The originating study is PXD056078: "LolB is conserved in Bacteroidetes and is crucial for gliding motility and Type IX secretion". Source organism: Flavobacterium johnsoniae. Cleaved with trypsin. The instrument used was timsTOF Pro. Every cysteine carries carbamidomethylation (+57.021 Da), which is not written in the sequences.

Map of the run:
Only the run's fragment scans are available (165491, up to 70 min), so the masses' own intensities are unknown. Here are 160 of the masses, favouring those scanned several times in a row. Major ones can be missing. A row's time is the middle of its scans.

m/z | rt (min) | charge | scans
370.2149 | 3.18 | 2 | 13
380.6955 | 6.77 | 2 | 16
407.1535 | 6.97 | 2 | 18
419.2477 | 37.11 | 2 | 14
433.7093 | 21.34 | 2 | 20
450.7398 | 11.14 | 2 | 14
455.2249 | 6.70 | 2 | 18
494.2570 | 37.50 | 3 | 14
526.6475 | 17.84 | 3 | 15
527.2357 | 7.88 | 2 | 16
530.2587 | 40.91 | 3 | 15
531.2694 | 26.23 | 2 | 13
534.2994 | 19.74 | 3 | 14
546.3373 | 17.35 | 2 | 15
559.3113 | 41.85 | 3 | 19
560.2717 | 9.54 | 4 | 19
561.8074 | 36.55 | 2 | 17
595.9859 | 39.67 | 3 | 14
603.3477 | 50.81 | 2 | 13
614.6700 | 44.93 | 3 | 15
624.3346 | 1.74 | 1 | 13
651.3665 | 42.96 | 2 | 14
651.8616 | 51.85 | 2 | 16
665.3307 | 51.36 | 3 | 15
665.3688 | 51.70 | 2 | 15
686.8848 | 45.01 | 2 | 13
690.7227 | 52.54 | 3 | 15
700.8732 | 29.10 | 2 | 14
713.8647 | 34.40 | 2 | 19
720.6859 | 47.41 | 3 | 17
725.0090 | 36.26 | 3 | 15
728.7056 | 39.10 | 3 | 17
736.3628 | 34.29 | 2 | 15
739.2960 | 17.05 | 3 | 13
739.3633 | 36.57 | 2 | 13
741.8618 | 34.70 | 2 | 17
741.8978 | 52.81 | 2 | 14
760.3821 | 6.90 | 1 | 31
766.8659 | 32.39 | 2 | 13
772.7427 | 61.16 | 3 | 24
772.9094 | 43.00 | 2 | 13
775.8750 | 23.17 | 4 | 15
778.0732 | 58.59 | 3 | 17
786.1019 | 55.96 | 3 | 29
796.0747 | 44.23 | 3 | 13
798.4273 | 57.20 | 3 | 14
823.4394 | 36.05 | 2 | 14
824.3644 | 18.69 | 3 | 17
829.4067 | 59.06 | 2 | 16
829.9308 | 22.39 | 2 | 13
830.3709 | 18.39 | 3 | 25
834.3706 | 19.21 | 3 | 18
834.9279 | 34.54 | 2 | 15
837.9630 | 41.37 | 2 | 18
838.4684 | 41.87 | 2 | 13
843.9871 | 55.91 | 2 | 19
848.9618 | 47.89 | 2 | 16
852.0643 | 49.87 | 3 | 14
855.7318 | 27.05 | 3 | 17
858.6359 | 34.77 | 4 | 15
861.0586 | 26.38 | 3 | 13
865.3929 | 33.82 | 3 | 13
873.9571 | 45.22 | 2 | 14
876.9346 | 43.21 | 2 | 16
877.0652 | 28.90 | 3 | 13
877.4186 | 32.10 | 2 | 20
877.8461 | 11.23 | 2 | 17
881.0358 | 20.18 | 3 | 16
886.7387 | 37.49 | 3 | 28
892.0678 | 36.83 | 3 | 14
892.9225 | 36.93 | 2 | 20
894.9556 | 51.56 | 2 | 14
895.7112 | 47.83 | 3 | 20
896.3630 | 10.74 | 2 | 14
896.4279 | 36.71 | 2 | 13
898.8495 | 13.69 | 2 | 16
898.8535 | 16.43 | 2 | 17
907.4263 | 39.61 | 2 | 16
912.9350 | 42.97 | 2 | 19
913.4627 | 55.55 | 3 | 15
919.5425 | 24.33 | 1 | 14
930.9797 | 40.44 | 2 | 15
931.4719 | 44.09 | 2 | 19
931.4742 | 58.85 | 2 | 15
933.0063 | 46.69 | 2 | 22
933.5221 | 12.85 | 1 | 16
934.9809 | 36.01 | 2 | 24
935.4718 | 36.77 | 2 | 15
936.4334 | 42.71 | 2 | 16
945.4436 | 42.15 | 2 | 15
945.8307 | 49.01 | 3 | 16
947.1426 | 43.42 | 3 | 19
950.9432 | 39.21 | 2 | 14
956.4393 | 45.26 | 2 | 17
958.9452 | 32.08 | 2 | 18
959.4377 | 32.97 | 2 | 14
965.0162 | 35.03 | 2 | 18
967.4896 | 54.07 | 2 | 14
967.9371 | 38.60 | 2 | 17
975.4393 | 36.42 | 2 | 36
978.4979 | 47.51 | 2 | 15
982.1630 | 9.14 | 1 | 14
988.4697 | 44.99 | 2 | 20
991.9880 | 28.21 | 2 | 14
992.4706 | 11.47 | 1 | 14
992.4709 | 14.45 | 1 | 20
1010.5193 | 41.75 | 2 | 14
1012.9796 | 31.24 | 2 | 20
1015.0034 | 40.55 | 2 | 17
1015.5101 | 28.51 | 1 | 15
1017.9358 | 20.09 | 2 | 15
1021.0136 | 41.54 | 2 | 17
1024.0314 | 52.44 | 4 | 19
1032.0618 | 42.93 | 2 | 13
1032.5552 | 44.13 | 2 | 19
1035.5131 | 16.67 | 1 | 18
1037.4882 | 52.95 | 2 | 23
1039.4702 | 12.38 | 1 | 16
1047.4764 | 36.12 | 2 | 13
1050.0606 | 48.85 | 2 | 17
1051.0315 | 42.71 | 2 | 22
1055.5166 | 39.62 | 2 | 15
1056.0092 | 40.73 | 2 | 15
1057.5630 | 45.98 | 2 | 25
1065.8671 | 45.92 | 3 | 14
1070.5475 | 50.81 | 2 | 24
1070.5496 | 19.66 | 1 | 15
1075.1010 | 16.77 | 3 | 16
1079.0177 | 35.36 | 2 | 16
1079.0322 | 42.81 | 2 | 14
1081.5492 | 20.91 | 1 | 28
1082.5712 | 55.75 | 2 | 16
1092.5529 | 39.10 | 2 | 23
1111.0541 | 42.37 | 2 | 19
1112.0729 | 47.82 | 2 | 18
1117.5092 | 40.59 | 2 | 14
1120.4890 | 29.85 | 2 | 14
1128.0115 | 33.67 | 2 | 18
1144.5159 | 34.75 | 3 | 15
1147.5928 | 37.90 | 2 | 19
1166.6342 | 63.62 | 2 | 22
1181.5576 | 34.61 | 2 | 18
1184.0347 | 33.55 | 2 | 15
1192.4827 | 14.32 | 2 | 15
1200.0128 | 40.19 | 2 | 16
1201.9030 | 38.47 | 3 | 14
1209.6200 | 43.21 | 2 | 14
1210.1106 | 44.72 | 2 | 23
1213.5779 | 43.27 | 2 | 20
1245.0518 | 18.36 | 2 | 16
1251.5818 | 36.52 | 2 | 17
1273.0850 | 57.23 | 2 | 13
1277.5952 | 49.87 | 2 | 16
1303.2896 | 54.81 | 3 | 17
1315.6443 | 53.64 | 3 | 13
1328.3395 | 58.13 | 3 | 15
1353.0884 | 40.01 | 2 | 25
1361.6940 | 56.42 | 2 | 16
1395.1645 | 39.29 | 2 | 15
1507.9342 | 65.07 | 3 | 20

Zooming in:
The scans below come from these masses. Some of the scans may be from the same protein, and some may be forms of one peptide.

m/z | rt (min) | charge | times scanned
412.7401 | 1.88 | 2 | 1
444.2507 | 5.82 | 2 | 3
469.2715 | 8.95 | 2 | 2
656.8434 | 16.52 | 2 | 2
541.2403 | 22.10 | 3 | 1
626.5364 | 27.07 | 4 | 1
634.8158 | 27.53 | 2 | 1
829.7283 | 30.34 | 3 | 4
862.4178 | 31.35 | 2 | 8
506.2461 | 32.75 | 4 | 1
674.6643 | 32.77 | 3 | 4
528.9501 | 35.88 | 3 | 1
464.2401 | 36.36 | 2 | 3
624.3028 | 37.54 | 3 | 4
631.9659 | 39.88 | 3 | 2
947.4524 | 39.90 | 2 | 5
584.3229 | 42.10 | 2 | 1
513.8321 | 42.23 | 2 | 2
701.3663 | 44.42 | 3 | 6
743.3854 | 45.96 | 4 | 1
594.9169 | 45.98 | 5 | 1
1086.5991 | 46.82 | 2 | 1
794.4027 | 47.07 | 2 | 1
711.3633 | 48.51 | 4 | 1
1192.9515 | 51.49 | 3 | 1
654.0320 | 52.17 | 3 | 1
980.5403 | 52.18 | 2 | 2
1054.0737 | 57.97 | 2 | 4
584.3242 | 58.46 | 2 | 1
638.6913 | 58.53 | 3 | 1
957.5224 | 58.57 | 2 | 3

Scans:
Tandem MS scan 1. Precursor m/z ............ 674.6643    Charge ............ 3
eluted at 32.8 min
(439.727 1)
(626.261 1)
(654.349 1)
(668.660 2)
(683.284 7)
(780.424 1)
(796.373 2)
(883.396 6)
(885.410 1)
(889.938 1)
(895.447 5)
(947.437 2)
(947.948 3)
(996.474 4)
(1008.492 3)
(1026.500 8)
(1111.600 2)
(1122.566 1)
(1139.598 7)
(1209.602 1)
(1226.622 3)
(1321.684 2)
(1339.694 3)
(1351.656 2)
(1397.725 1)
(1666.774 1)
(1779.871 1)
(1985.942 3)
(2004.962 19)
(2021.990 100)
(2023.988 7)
Peak assignments:
b9: 1026.500
b10: 1139.598
y6: 683.284
y8: 883.396
b8: 895.447
y9: 996.474
b11: 1226.622
b9-18: 1008.492
b12: 1339.694
y7: 796.373
b12-18: 1321.684
y17(2+): 947.437
precursor-18(3+): 668.660
y16(2+): 889.938
b11-17: 1209.602
b10-17: 1122.566
y5: 626.261
b8-17(2+): 439.727
b6-17: 654.349
Peptide call: KDLSLNHSMISLGSCTMK
Conf.: 90%
Alternatives: none in contention

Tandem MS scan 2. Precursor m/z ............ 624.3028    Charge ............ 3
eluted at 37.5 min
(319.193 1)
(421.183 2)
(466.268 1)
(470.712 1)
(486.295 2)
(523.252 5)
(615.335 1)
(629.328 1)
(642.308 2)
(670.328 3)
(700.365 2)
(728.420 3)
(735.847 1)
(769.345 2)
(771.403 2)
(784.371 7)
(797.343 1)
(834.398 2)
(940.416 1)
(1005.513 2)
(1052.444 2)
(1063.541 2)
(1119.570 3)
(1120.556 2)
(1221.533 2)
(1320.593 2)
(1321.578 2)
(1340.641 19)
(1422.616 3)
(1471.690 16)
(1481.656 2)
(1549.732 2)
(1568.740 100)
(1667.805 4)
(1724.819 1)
Peak assignments:
y15(2+): 784.371
y10-17(2+): 523.252
y13(2+): 670.328
y11: 1119.570
y15-18: 1549.732
y9: 1005.513
y7: 771.403
y6: 700.365
y3: 319.193
y14(2+): 735.847
b17: 1724.819
y4: 466.268
y5: 629.328
Peptide call: FGVPMGYGGPHAAYFATK
Conf.: 99%
Alternatives: none in contention

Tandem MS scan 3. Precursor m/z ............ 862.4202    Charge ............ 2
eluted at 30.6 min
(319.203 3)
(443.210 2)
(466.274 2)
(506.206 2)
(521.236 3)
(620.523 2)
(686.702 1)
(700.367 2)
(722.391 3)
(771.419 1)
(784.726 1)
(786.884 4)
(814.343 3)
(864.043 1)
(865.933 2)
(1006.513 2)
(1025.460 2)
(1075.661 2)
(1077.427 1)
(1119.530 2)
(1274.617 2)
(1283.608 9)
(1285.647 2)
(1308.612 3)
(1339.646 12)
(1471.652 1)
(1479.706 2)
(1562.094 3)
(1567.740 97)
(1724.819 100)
Peak assignments:
y15: 1567.740
y13: 1339.646
PMGYG internal: 506.206
y6: 700.367
Peptide call: GVPMGYGGPHAAYFATK
Conf.: 90%
Alternatives: none in contention

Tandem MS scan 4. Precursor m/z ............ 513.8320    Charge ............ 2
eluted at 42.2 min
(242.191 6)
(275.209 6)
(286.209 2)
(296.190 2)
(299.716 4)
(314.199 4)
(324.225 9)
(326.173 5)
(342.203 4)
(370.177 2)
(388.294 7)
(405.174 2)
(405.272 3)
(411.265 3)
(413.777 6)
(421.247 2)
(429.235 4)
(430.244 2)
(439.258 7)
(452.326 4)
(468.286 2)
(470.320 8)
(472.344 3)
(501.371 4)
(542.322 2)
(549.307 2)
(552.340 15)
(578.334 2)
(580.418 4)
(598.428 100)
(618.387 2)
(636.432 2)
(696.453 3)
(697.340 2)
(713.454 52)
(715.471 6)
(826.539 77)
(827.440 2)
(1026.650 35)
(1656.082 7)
Peak assignments:
y5: 598.428
y3: 388.294
IPKL internal: 452.326
b3: 342.203
b4: 429.235
y5(2+): 299.716
b5: 542.322
Peptide call: LEVSIPKLK
Conf.: 80%
Alternatives: none in contention

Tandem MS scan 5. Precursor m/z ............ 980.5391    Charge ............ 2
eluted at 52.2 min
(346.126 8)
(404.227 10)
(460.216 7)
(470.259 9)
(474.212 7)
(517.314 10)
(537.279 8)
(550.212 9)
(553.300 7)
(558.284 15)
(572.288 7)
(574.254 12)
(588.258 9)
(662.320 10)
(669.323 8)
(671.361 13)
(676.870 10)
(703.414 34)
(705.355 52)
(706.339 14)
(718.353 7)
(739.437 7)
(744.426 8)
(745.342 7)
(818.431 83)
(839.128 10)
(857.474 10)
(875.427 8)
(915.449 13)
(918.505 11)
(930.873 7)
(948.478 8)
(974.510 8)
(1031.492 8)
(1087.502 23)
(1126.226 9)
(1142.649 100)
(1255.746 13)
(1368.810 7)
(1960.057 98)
Peak assignments:
y10: 1142.649
b7: 818.431
b6: 705.355
y6: 703.414
y11: 1255.746
b5-18: 574.254
y3: 404.227
y4: 517.314
y15(2+): 857.474
SEE internal: 346.126
y12: 1368.810
Peptide call: FVSEEILPQTLSVLQTR
Conf.: 90%
Alternatives: none in contention

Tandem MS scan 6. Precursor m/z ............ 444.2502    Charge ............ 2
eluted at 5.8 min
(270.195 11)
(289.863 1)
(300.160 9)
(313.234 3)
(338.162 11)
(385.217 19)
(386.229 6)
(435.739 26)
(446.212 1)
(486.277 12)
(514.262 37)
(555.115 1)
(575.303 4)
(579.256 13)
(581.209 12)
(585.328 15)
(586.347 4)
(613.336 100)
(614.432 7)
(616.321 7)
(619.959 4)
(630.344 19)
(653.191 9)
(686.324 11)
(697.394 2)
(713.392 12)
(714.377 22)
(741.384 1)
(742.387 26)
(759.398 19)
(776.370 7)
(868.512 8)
Peak assignments:
b5: 613.336
b4: 514.262
precursor-17(2+): 435.739
b3: 385.217
a6: 713.392
b2: 270.195
b6: 741.384
Peptide call: LRDEVQK
Conf.: 35%
Alternatives: none in contention

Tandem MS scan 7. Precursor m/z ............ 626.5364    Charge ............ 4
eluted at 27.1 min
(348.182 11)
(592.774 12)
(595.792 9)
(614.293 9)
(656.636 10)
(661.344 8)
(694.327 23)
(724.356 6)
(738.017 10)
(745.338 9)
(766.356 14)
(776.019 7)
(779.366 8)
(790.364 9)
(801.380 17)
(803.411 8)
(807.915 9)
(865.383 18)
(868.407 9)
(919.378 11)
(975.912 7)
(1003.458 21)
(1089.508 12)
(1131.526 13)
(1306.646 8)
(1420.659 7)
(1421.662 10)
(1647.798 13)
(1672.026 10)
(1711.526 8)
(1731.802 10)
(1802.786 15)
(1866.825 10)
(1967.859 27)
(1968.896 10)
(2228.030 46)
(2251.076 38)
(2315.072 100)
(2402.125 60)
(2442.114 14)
Peak assignments:
y19: 2315.072
y20: 2402.125
y18: 2228.030
y19-64: 2251.076
y16: 1967.859
y17(3+): 694.327
y8: 1003.458
y14(2+): 865.383
y20(3+): 801.380
y15: 1866.825
y16(3+): 656.636
y6: 779.366
y16-17(2+): 975.912
Peptide call: TSSFLTHDVFNNHHSESQLM(ox)R
Conf.: 90%
Alternatives: none in contention

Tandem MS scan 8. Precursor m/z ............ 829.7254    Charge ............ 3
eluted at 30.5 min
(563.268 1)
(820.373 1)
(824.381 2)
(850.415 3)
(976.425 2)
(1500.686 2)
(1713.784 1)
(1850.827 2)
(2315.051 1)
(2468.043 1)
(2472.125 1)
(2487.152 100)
Peak assignments:
precursor: 2487.152
y7: 850.415
y15: 1850.827
b13: 1500.686
y14: 1713.784
Peptide call: TSSFLTHDVFNNHHSESQLMR
Conf.: 60%
Alternatives: none in contention

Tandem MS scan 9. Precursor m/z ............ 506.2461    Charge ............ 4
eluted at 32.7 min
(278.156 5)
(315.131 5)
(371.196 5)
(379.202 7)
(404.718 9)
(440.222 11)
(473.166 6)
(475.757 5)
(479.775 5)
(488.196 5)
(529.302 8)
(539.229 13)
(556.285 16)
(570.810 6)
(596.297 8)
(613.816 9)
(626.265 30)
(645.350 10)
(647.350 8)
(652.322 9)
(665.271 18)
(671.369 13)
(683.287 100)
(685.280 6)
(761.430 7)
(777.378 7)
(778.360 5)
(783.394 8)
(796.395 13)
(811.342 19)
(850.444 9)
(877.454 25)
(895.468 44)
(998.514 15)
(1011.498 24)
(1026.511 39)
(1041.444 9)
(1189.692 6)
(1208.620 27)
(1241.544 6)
Same neutral mass as scan 1, at another charge and at about the same time. Recurring here: scan 1's b9, y5 and y6.
Peak assignments:
y6: 683.287
b8: 895.468
b9: 1026.511
y5: 626.265
b11-18: 1208.620
b8-18: 877.454
precursor(2+): 1011.498
y6-18: 665.271
a9: 998.514
y4: 539.229
b6: 671.369
b7(2+): 404.718
b11(2+): 613.816
y3: 379.202
y2: 278.156
y7-18: 778.360
Peptide call: KDLSLNHSMISLGSCTMK
Conf.: 90%
Alternatives: none in contention

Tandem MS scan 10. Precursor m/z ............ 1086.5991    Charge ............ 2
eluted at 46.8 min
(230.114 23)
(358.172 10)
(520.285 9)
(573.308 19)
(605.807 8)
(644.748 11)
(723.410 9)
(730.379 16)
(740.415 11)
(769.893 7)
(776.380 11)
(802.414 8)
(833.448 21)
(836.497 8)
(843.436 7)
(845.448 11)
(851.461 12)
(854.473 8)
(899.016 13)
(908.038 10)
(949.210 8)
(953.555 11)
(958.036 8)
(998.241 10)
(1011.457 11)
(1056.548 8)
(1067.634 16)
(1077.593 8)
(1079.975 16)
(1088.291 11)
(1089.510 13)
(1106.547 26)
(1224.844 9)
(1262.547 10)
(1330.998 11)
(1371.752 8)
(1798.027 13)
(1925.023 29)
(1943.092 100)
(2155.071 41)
Peak assignments:
y11: 1106.547
y2: 230.114
y7: 730.379
y11-17: 1089.510
b16(2+): 851.461
y3: 358.172
b6-17: 723.410
b7: 854.473
b12: 1371.752
precursor-18(2+): 1077.593
Peptide call: KLEQQLNVITGFAGTTLQPN
Conf.: 90%
Alternatives: none in contention

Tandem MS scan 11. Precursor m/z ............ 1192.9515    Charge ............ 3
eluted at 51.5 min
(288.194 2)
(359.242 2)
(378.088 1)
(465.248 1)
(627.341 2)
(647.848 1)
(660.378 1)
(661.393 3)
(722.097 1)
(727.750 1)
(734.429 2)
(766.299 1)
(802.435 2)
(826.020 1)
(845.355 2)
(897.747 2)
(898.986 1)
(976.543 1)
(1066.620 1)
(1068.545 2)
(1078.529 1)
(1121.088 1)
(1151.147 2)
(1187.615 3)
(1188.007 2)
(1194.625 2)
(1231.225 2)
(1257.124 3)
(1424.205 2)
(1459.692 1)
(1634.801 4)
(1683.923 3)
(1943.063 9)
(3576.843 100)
Peak assignments:
precursor: 3576.843
b18: 1943.063
y16: 1634.801
b16-18: 1683.923
y3: 359.242
b5: 627.341
b17-18(2+): 898.986
y6: 660.378
b21(2+): 1121.088
b9: 1066.620
Peptide call: KLEQQLNVITGFAGTTLQPNSGAQGEYAGLMAIR
Conf.: 60%
Alternatives: none in contention

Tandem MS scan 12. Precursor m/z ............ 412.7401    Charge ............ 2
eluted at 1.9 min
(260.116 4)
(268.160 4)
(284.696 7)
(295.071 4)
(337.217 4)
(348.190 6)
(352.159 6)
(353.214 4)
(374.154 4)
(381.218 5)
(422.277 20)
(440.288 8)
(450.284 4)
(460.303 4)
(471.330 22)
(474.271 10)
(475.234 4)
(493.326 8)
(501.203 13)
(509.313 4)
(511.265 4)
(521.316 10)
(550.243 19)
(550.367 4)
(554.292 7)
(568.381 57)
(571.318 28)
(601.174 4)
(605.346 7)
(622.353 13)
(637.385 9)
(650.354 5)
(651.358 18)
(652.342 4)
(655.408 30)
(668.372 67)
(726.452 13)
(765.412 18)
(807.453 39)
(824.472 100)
Peak assignments:
precursor: 824.472
y6: 668.372
y5: 571.318
y6-17: 651.358
y4: 474.271
b5: 521.316
a5: 493.326
y5-17: 554.292
b6: 650.354
b4: 450.284
Peptide call: RPPVAER
Conf.: 99%
Alternatives: none in contention

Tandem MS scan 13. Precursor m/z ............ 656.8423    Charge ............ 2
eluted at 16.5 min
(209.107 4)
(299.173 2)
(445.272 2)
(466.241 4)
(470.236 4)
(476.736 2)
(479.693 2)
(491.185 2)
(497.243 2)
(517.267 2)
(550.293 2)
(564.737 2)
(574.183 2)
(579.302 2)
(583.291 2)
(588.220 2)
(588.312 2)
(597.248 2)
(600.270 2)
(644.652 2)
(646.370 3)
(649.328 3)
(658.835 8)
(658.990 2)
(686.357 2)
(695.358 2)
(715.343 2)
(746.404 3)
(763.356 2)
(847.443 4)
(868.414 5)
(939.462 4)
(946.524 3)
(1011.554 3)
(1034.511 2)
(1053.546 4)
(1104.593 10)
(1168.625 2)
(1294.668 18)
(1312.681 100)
Peak assignments:
precursor: 1312.681
y11: 1104.593
b9: 868.414
b2: 209.107
b10(2+): 470.236
y8: 847.443
b5: 466.241
b10: 939.462
y9: 946.524
y7: 746.404
y4: 445.272
y12(2+): 588.312
y12-18(2+): 579.302
b11-18: 1034.511
ALN internal: 299.173
Peptide call: HASAVTTAEALNK
Conf.: 99%
Alternatives: none in contention

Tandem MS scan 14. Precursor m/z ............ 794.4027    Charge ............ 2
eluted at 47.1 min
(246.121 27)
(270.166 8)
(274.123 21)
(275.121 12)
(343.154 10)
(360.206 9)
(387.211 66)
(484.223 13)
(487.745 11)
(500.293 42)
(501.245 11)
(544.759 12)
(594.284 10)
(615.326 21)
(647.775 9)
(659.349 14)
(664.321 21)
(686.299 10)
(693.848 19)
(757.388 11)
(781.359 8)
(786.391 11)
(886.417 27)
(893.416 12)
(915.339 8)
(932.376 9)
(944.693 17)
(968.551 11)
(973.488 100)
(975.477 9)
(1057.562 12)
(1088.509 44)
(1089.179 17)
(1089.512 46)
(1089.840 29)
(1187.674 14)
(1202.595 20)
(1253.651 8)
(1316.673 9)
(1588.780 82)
Peak assignments:
y8: 973.488
b3: 387.211
y9 isotope: 1089.512
y9: 1088.509
b4: 500.293
b5: 615.326
b2: 274.123
y9(2+): 544.759
Peptide call: CILLDPYANAFYK
Conf.: 90%
Alternatives: none in contention

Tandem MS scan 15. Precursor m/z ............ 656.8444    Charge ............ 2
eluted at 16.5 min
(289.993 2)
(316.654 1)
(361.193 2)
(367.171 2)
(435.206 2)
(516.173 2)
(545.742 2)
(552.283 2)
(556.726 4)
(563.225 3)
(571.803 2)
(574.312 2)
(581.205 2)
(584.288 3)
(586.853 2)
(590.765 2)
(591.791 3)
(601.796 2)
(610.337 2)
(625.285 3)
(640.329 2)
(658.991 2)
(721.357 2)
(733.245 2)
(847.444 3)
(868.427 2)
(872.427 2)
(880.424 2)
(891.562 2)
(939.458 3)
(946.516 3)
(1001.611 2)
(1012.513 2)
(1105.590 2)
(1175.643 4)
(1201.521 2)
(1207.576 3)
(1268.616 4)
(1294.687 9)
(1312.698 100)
Same precursor as scan 13 and at about the same time. The peaks in common include that scan's b9, b10, y8 and y9.
Peak assignments:
y12: 1175.643
y8: 847.444
b10: 939.458
y9: 946.516
b4: 367.171
b9: 868.427
b8-18: 721.357
y5: 574.312
Peptide call: HASAVTTAEALNK
Conf.: 75%
Alternatives: none in contention

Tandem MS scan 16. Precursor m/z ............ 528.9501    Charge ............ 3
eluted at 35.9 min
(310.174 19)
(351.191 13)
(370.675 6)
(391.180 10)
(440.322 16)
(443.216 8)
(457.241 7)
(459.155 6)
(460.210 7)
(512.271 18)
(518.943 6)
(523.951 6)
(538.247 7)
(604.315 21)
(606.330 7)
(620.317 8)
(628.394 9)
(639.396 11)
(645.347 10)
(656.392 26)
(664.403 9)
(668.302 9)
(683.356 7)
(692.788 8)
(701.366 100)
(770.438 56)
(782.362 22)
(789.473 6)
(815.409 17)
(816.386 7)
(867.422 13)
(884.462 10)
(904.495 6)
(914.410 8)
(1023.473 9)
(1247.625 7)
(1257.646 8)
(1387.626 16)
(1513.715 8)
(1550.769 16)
Peak assignments:
y5: 701.366
b7: 770.438
b6: 656.392
y4: 604.315
y2: 310.174
y6: 815.409
b4: 440.322
y5(2+): 351.191
b11-18: 1257.646
y3: 457.241
Peptide call: KVVLSENNPFFYK
Conf.: 99%
Alternatives: none in contention

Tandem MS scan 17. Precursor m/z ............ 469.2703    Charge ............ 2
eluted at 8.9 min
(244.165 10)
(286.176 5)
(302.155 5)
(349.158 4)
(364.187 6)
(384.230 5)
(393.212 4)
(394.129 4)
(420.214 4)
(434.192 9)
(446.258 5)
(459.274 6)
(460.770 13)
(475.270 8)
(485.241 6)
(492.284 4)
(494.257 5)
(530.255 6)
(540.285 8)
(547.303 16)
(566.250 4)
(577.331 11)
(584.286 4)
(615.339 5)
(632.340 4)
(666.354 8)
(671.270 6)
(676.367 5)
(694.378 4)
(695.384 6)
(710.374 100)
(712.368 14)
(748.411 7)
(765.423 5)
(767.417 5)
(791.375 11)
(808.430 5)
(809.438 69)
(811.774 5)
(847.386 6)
Peak assignments: none
Peptide call: unidentified

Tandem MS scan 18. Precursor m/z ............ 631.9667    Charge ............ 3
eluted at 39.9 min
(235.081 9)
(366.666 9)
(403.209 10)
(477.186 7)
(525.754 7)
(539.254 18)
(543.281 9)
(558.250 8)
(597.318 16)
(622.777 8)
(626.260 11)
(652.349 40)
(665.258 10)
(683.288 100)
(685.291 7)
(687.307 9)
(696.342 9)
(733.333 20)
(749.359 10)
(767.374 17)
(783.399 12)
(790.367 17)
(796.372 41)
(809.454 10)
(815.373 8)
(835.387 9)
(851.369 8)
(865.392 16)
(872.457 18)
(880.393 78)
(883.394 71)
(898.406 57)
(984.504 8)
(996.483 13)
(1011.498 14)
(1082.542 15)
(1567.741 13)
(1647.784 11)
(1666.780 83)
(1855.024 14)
Against scan 9, the neutral mass is about 128.08 Da lighter. Recurring here: that scan's y5 and y6. Moved by the same mass: scan 9's b6 to 543.281 (b5 here), b8 to 767.374 (b7 here).
Peak assignments:
y6: 683.288
b8-18: 880.393
y8: 883.394
b8: 898.406
y7: 796.372
y13(2+): 733.333
b7: 767.374
y8-18: 865.392
b9: 1011.498
y9: 996.483
y5: 626.260
y15-18: 1647.784
b7-18: 749.359
b5: 543.281
Peptide call: DLSLNHSMISLGSCTMK
Conf.: 99%
Alternatives: none in contention

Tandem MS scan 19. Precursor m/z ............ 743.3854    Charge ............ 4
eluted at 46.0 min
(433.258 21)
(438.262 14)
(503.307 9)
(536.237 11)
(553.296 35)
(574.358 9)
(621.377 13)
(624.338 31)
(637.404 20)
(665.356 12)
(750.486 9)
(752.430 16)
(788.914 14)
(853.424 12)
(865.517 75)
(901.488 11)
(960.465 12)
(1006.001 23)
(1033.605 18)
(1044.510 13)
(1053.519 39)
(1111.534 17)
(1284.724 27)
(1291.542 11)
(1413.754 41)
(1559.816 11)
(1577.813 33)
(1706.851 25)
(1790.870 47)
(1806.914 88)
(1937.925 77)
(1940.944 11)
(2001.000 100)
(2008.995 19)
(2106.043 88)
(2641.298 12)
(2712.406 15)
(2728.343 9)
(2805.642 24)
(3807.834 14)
Peak assignments:
b18-18: 2001.000
y18: 2106.043
y15: 1806.914
y16: 1937.925
b8: 865.517
y12: 1413.754
y18(2+): 1053.519
PLNLD internal: 553.296
b12-18(2+): 624.338
y11: 1284.724
b8(2+): 433.258
b6: 637.404
y17: 2008.995
b10: 1033.605
y13(2+): 788.914
y18-18(2+): 1044.510
y16-18(2+): 960.465
y14(2+): 853.424
y23-17: 2641.298
y13-17: 1559.816
b7: 750.486
y5: 574.358
Peptide call: LKAPLNLDPAMTEYEFANHIQELGKK
Conf.: 90%
Alternatives: none in contention

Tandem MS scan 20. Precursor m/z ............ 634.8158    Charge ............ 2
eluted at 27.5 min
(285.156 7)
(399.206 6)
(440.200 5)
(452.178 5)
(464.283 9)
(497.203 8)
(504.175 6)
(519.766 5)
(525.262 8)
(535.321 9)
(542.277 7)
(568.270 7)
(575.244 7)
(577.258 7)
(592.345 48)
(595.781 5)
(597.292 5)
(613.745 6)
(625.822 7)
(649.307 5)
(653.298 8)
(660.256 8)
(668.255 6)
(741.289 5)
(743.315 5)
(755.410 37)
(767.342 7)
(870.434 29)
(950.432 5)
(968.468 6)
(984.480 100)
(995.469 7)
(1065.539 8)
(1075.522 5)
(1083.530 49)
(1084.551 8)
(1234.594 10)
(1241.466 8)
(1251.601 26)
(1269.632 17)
Peak assignments:
y9: 984.480
y6: 592.345
y7: 755.410
y8: 870.434
y4: 464.283
y5: 535.321
y10-18: 1065.539
b6-17: 660.256
b5-17: 497.203
y10(2+): 542.277
b3: 285.156
Peptide call: GQVNDYGAFVAK
Conf.: 99%
Alternatives: none in contention

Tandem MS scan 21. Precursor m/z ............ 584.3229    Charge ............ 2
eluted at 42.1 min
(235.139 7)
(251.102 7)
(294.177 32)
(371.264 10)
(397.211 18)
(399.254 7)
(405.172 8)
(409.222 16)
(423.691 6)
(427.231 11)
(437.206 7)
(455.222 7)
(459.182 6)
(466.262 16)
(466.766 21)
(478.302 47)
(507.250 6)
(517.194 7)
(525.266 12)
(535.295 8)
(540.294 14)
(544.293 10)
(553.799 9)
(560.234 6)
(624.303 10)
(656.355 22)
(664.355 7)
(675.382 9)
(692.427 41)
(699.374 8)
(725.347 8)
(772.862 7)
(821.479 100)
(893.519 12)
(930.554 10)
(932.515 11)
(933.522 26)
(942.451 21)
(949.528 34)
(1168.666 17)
Peak assignments:
y7: 821.479
y4: 478.302
y6: 692.427
y8: 949.528
y2: 294.177
y8-17(2+): 466.766
y8-18(2+): 466.262
y9-17(2+): 540.294
y8-17: 932.515
FQE internal: 405.172
TIAI internal: 399.254
b4-17: 459.182
b5-17: 560.234
Peptide call: AFQETIAIFK
Conf.: 99%
Alternatives: none in contention

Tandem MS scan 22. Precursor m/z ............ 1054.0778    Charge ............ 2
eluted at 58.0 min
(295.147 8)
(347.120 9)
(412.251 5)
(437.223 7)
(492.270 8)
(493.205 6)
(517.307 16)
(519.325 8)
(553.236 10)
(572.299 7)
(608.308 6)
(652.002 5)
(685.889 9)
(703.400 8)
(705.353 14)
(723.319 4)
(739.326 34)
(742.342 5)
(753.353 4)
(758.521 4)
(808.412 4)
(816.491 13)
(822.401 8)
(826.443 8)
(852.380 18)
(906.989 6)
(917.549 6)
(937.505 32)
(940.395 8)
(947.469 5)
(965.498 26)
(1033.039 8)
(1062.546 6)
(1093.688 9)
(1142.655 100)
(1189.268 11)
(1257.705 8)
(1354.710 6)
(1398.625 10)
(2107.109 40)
Compared with scan 5, the neutral mass is about 147.08 Da heavier. The peaks in common include that scan's y4, y6 and y10. Shifted by that mass: that scan's b7 to 965.498 (b8 here).
Peak assignments:
y10: 1142.655
b6: 739.326
a8: 937.505
b8: 965.498
y4: 517.307
y7: 816.491
b2: 295.147
y6: 703.400
y16(2+): 906.989
b9: 1062.546
y8: 917.549
b8-18: 947.469
Peptide call: FFVSEEILPQTLSVLQTR
Conf.: 90%
Alternatives: none in contention

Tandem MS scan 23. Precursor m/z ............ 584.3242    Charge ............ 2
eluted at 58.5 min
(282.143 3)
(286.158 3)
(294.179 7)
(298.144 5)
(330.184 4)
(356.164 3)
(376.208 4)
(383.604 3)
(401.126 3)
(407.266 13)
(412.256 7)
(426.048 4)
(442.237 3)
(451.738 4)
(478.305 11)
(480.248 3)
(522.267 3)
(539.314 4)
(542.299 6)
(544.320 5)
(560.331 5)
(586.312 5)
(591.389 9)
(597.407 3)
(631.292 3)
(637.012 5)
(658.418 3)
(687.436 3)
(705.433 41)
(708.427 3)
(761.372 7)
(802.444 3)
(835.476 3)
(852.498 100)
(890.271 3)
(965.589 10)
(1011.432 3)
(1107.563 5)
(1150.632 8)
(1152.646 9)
Peak assignments:
y3: 407.266
y4: 478.305
y5: 591.389
b7: 761.372
y2: 294.179
Peptide call: AFQETIAIFK
Conf.: 90%
Alternatives: none in contention

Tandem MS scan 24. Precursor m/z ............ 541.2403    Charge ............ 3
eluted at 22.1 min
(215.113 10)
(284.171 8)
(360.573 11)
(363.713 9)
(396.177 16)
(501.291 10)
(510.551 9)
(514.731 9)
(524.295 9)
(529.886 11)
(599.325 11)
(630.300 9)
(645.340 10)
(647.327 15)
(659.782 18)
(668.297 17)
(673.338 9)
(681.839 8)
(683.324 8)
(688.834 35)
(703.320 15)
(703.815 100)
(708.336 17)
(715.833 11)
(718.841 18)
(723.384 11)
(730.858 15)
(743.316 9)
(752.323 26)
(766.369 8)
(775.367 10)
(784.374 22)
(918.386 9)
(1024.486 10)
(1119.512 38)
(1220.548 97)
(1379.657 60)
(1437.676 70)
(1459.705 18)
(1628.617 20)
Peak assignments:
y12(2+): 703.815
y10: 1220.548
y9: 1119.512
y13-17(2+): 752.323
y6: 784.374
y11-17(2+): 659.782
y11(2+): 668.297
y5: 647.327
y5-17: 630.300
y2: 284.171
y6-18: 766.369
Peptide call: TNADTGFMHESFHK
Conf.: 99%
Alternatives: none in contention

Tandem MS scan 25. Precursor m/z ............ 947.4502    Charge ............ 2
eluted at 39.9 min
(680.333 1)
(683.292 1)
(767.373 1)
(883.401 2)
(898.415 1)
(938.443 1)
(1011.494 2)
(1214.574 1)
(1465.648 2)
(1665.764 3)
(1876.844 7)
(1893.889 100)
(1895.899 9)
Same neutral mass as scan 18, at another charge and at about the same time. The peaks in common include scan 18's b7, b8, b9, y6 and y8.
Peak assignments:
precursor: 1893.889
y15: 1665.764
y8: 883.401
y13: 1465.648
b9: 1011.494
y11: 1214.574
y6: 683.292
b6: 680.333
precursor-18(2+): 938.443
b8: 898.415
b7: 767.373
Peptide call: DLSLNHSMISLGSCTMK
Conf.: 90%
Alternatives: none in contention

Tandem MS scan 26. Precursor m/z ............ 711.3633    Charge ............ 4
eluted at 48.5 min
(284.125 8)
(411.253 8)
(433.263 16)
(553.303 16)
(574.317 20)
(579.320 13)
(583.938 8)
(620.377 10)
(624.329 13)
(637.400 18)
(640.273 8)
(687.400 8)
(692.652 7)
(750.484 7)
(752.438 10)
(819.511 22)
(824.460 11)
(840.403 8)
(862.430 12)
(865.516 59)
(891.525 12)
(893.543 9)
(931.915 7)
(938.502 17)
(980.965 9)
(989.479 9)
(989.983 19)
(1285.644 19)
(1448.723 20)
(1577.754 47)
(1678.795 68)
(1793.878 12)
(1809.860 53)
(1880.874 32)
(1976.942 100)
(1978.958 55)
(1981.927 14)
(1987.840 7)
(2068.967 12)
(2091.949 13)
Against scan 19, the neutral mass is about 128.09 Da lighter. Recurring here: scan 19's b6, b7, b8 and b8(2+). Moved by the same mass, divided by the ion's charge: that scan's y12 to 1285.644 (y11 here), y15 to 1678.795 (y14 here), y16 to 1809.860 (y15 here), y17 to 1880.874 (y16 here), y18(2+) to 989.479 (y17(2+) here).
Peak assignments:
y14: 1678.795
b8: 865.516
y15: 1809.860
y13: 1577.754
y16: 1880.874
y5: 574.317
y12: 1448.723
y17(2+) isotope: 989.983
y11: 1285.644
b6: 637.400
y8: 938.502
b8(2+): 433.263
y7: 824.460
b6-17: 620.377
y17(2+): 989.479
y17-17(2+): 980.965
y6: 687.400
DPA internal: 284.125
b7: 750.484
Peptide call: LKAPLNLDPAMTEYEFANHIQELGK
Conf.: 99%
Alternatives: none in contention

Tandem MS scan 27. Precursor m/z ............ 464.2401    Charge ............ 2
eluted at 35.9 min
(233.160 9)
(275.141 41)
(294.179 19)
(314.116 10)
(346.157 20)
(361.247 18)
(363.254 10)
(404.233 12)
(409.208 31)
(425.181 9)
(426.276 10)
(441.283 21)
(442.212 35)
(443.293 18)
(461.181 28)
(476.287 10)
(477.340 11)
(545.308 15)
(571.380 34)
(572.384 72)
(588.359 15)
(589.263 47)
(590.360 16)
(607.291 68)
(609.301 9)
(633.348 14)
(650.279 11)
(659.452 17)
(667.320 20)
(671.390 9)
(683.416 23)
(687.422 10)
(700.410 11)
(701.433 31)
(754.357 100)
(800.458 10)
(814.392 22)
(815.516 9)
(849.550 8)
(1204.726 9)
Peak assignments: none
Peptide call: no peptide assigned

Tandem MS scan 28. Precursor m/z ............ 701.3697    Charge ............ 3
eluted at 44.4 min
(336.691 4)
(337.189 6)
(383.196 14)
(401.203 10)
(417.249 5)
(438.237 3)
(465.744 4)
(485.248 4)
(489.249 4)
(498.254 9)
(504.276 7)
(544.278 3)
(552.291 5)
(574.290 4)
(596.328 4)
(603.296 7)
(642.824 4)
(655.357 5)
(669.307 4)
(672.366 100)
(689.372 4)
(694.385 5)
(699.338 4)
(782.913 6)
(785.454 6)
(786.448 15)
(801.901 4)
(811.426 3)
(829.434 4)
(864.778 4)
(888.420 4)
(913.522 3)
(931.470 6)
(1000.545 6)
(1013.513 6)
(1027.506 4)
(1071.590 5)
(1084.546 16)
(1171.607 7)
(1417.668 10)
Peak assignments:
y6: 672.366
b11-18: 1084.546
b4-18: 383.196
b4: 401.203
PASLE internal: 498.254
b12-18: 1171.607
y4: 504.276
y9: 1000.545
b10-18: 1013.513
y7: 785.454
y10: 1071.590
y3: 417.249
y6(2+): 336.691
b8: 829.434
b8-18: 811.426
y8: 913.522
Peptide call: EAVTVSELTTASQLPASLER
Conf.: 90%
Alternatives: none in contention

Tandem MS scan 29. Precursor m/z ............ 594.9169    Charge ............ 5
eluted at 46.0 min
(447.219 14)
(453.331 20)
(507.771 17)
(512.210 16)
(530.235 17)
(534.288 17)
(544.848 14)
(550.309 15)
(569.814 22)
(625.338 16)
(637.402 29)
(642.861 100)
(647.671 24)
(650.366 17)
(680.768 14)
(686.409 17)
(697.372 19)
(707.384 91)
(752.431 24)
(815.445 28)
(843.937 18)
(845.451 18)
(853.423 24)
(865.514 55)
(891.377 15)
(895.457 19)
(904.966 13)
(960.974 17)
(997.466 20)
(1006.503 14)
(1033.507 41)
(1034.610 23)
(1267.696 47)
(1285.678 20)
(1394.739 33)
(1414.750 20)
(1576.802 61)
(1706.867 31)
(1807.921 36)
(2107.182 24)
Same neutral mass as scan 19, in a different charge state and at about the same time. The peaks in common include that scan's b6, b8 and y14(2+).
Peak assignments:
y11(2+): 642.861
y12(2+): 707.384
y13: 1576.802
b8: 865.514
y11-17: 1267.696
b13: 1394.739
b6: 637.402
y14(2+): 853.423
y15-17(2+): 895.457
b15(2+): 843.937
y16-17(2+): 960.974
Peptide call: LKAPLNLDPAMTEYEFANHIQELGKK
Conf.: 60%
Alternatives: none in contention

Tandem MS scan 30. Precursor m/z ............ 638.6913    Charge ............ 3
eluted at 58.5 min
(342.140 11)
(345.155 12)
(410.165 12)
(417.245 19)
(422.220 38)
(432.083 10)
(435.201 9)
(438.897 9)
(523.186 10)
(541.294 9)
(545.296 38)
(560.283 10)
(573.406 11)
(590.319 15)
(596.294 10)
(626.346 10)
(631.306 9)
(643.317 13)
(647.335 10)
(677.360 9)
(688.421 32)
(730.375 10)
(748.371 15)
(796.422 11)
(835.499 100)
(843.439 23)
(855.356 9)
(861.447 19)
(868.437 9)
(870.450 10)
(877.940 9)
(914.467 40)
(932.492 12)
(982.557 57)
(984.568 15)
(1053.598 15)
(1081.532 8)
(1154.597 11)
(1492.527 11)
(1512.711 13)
Peak assignments:
y7: 835.499
y8: 982.557
b9-18: 914.467
y6: 688.421
b8-18: 843.439
b8: 861.447
b4: 417.245
y9: 1053.598
b9: 932.492
y5: 573.406
y11-17(2+): 626.346
Peptide call: LGVFQTNTAFFDTILVK
Conf.: 90%
Alternatives: none in contention

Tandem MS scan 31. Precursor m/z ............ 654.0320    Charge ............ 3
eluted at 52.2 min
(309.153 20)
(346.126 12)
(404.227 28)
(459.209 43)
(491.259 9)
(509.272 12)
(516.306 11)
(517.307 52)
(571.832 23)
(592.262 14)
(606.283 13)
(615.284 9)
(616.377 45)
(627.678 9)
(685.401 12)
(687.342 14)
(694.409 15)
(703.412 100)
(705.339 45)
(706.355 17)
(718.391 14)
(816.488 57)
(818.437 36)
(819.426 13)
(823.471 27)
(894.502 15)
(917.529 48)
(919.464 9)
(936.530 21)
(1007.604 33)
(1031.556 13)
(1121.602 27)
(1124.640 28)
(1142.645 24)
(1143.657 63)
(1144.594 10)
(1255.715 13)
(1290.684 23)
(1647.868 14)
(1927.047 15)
The same neutral mass as scan 5, at another charge and at about the same time. The peaks in common include scan 5's b6, b7, y3, y4, y6 and y10.
Peak assignments:
y6: 703.412
y7: 816.488
y4: 517.307
y8: 917.529
b6: 705.339
y5: 616.377
SEEI internal: 459.209
b7: 818.437
y10-18: 1124.640
y3: 404.227
y10: 1142.645
y10(2+): 571.832
b5: 592.262
b6-18: 687.342
y11: 1255.715
SEE internal: 346.126
y6-18: 685.401
b10: 1144.594
Peptide call: FVSEEILPQTLSVLQTR
Conf.: 99%
Alternatives: none in contention

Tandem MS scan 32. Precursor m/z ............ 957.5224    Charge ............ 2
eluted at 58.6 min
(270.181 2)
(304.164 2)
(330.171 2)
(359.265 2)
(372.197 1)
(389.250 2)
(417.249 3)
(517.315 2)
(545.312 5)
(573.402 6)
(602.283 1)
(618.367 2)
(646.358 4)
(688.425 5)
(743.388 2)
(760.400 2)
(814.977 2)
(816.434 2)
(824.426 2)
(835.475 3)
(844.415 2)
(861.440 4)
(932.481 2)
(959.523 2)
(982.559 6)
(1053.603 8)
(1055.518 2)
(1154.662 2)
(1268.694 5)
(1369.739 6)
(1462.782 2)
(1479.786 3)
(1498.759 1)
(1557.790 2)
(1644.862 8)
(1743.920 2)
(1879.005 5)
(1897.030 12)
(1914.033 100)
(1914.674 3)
Same neutral mass as scan 30, at another charge and at about the same time. The peaks in common include that scan's b4, b8, b9, y5, y6, y8 and y9.
Peak assignments:
precursor: 1914.033
y14: 1644.862
y9: 1053.603
y8: 982.559
y12: 1369.739
y5: 573.402
y6: 688.425
b5: 545.312
y11: 1268.694
b8: 861.440
b6: 646.358
y13-18: 1479.786
b4: 417.249
y10: 1154.662
y3: 359.265
b9: 932.481
a5: 517.315
GVF internal: 304.164
b3: 270.181
b7: 760.400
b8-17: 844.415
y15: 1743.920
Peptide call: LGVFQTNTAFFDTILVK
Conf.: 99%
Alternatives: none in contention

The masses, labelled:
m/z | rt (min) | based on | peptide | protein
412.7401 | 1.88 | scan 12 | RPPVAER | Uncharacterized conserved protein UCP028846 (A5FGD5)
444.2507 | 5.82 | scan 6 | LRDEVQK (only a guess) | Uncharacterized conserved protein UCP028846 (A5FGD5), if the peptide is right
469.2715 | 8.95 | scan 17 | unlabelled | -
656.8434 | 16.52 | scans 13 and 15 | HASAVTTAEALNK | gcvP
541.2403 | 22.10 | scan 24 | TNADTGFMHESFHK | Uncharacterized conserved protein UCP028846 (A5FGD5)
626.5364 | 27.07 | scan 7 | TSSFLTHDVFNNHHSESQLM(ox)R | gcvP
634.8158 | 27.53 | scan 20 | GQVNDYGAFVAK | gcvP
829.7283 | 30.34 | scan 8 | TSSFLTHDVFNNHHSESQLMR (uncertain) | gcvP, if the peptide is right
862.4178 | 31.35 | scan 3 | GVPMGYGGPHAAYFATK | gcvP
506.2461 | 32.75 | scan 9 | KDLSLNHSMISLGSCTMK | gcvP
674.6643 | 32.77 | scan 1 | KDLSLNHSMISLGSCTMK | gcvP
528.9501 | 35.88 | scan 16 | KVVLSENNPFFYK | Uncharacterized conserved protein UCP028846 (A5FGD5)
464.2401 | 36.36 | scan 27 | unlabelled | -
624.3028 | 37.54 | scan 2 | FGVPMGYGGPHAAYFATK | gcvP
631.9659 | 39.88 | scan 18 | DLSLNHSMISLGSCTMK | gcvP
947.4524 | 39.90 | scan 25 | DLSLNHSMISLGSCTMK | gcvP
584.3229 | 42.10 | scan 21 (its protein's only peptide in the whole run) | AFQETIAIFK | Chloramphenicol-sensitive protein RarD (A0A1M5MIE6) (rests on one peptide)
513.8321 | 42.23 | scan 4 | LEVSIPKLK (uncertain) | Trehalase (A0A1J7CAD6), if the peptide is right
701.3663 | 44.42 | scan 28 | EAVTVSELTTASQLPASLER | gcvP
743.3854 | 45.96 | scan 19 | LKAPLNLDPAMTEYEFANHIQELGKK | gcvP
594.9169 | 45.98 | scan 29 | LKAPLNLDPAMTEYEFANHIQELGKK (uncertain) | gcvP, if the peptide is right
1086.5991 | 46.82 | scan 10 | KLEQQLNVITGFAGTTLQPN | gcvP
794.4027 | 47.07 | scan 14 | CILLDPYANAFYK | Uncharacterized conserved protein UCP028846 (A5FGD5)
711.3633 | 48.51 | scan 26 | LKAPLNLDPAMTEYEFANHIQELGK | gcvP
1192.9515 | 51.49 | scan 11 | KLEQQLNVITGFAGTTLQPNSGAQGEYAGLMAIR (uncertain) | gcvP, if the peptide is right
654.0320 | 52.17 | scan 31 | FVSEEILPQTLSVLQTR | gcvP
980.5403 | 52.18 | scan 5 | FVSEEILPQTLSVLQTR | gcvP
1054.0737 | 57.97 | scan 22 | FFVSEEILPQTLSVLQTR | gcvP
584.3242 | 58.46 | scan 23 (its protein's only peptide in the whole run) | AFQETIAIFK | Chloramphenicol-sensitive protein RarD (A0A1M5MIE6) (rests on one peptide)
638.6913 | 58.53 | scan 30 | LGVFQTNTAFFDTILVK | gcvP
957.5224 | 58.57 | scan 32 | LGVFQTNTAFFDTILVK | gcvP

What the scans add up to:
- Scans 1, 2, 3, 5, 7, 9, 10, 13, 18, 19, 20, 22, 25, 26, 28, 30, 31 and 32: 14 peptides of Glycine dehydrogenase (decarboxylating) (gcvP, A5FMT0). These scans cover residues 44-69, 169-186, 220-231, 269-286, 361-390, 442-482, 490-507 and 543-562 of its 949 residues. Scans 8, 11, 15 and 29 may belong here too.
- Scans 12, 14, 16 and 24: 4 peptides of Uncharacterized conserved protein UCP028846 (Fjoh_2716, A5FGD5). These scans cover residues 44-50, 146-158, 379-391 and 436-449 of its 487 residues. Scan 6 may belong here too.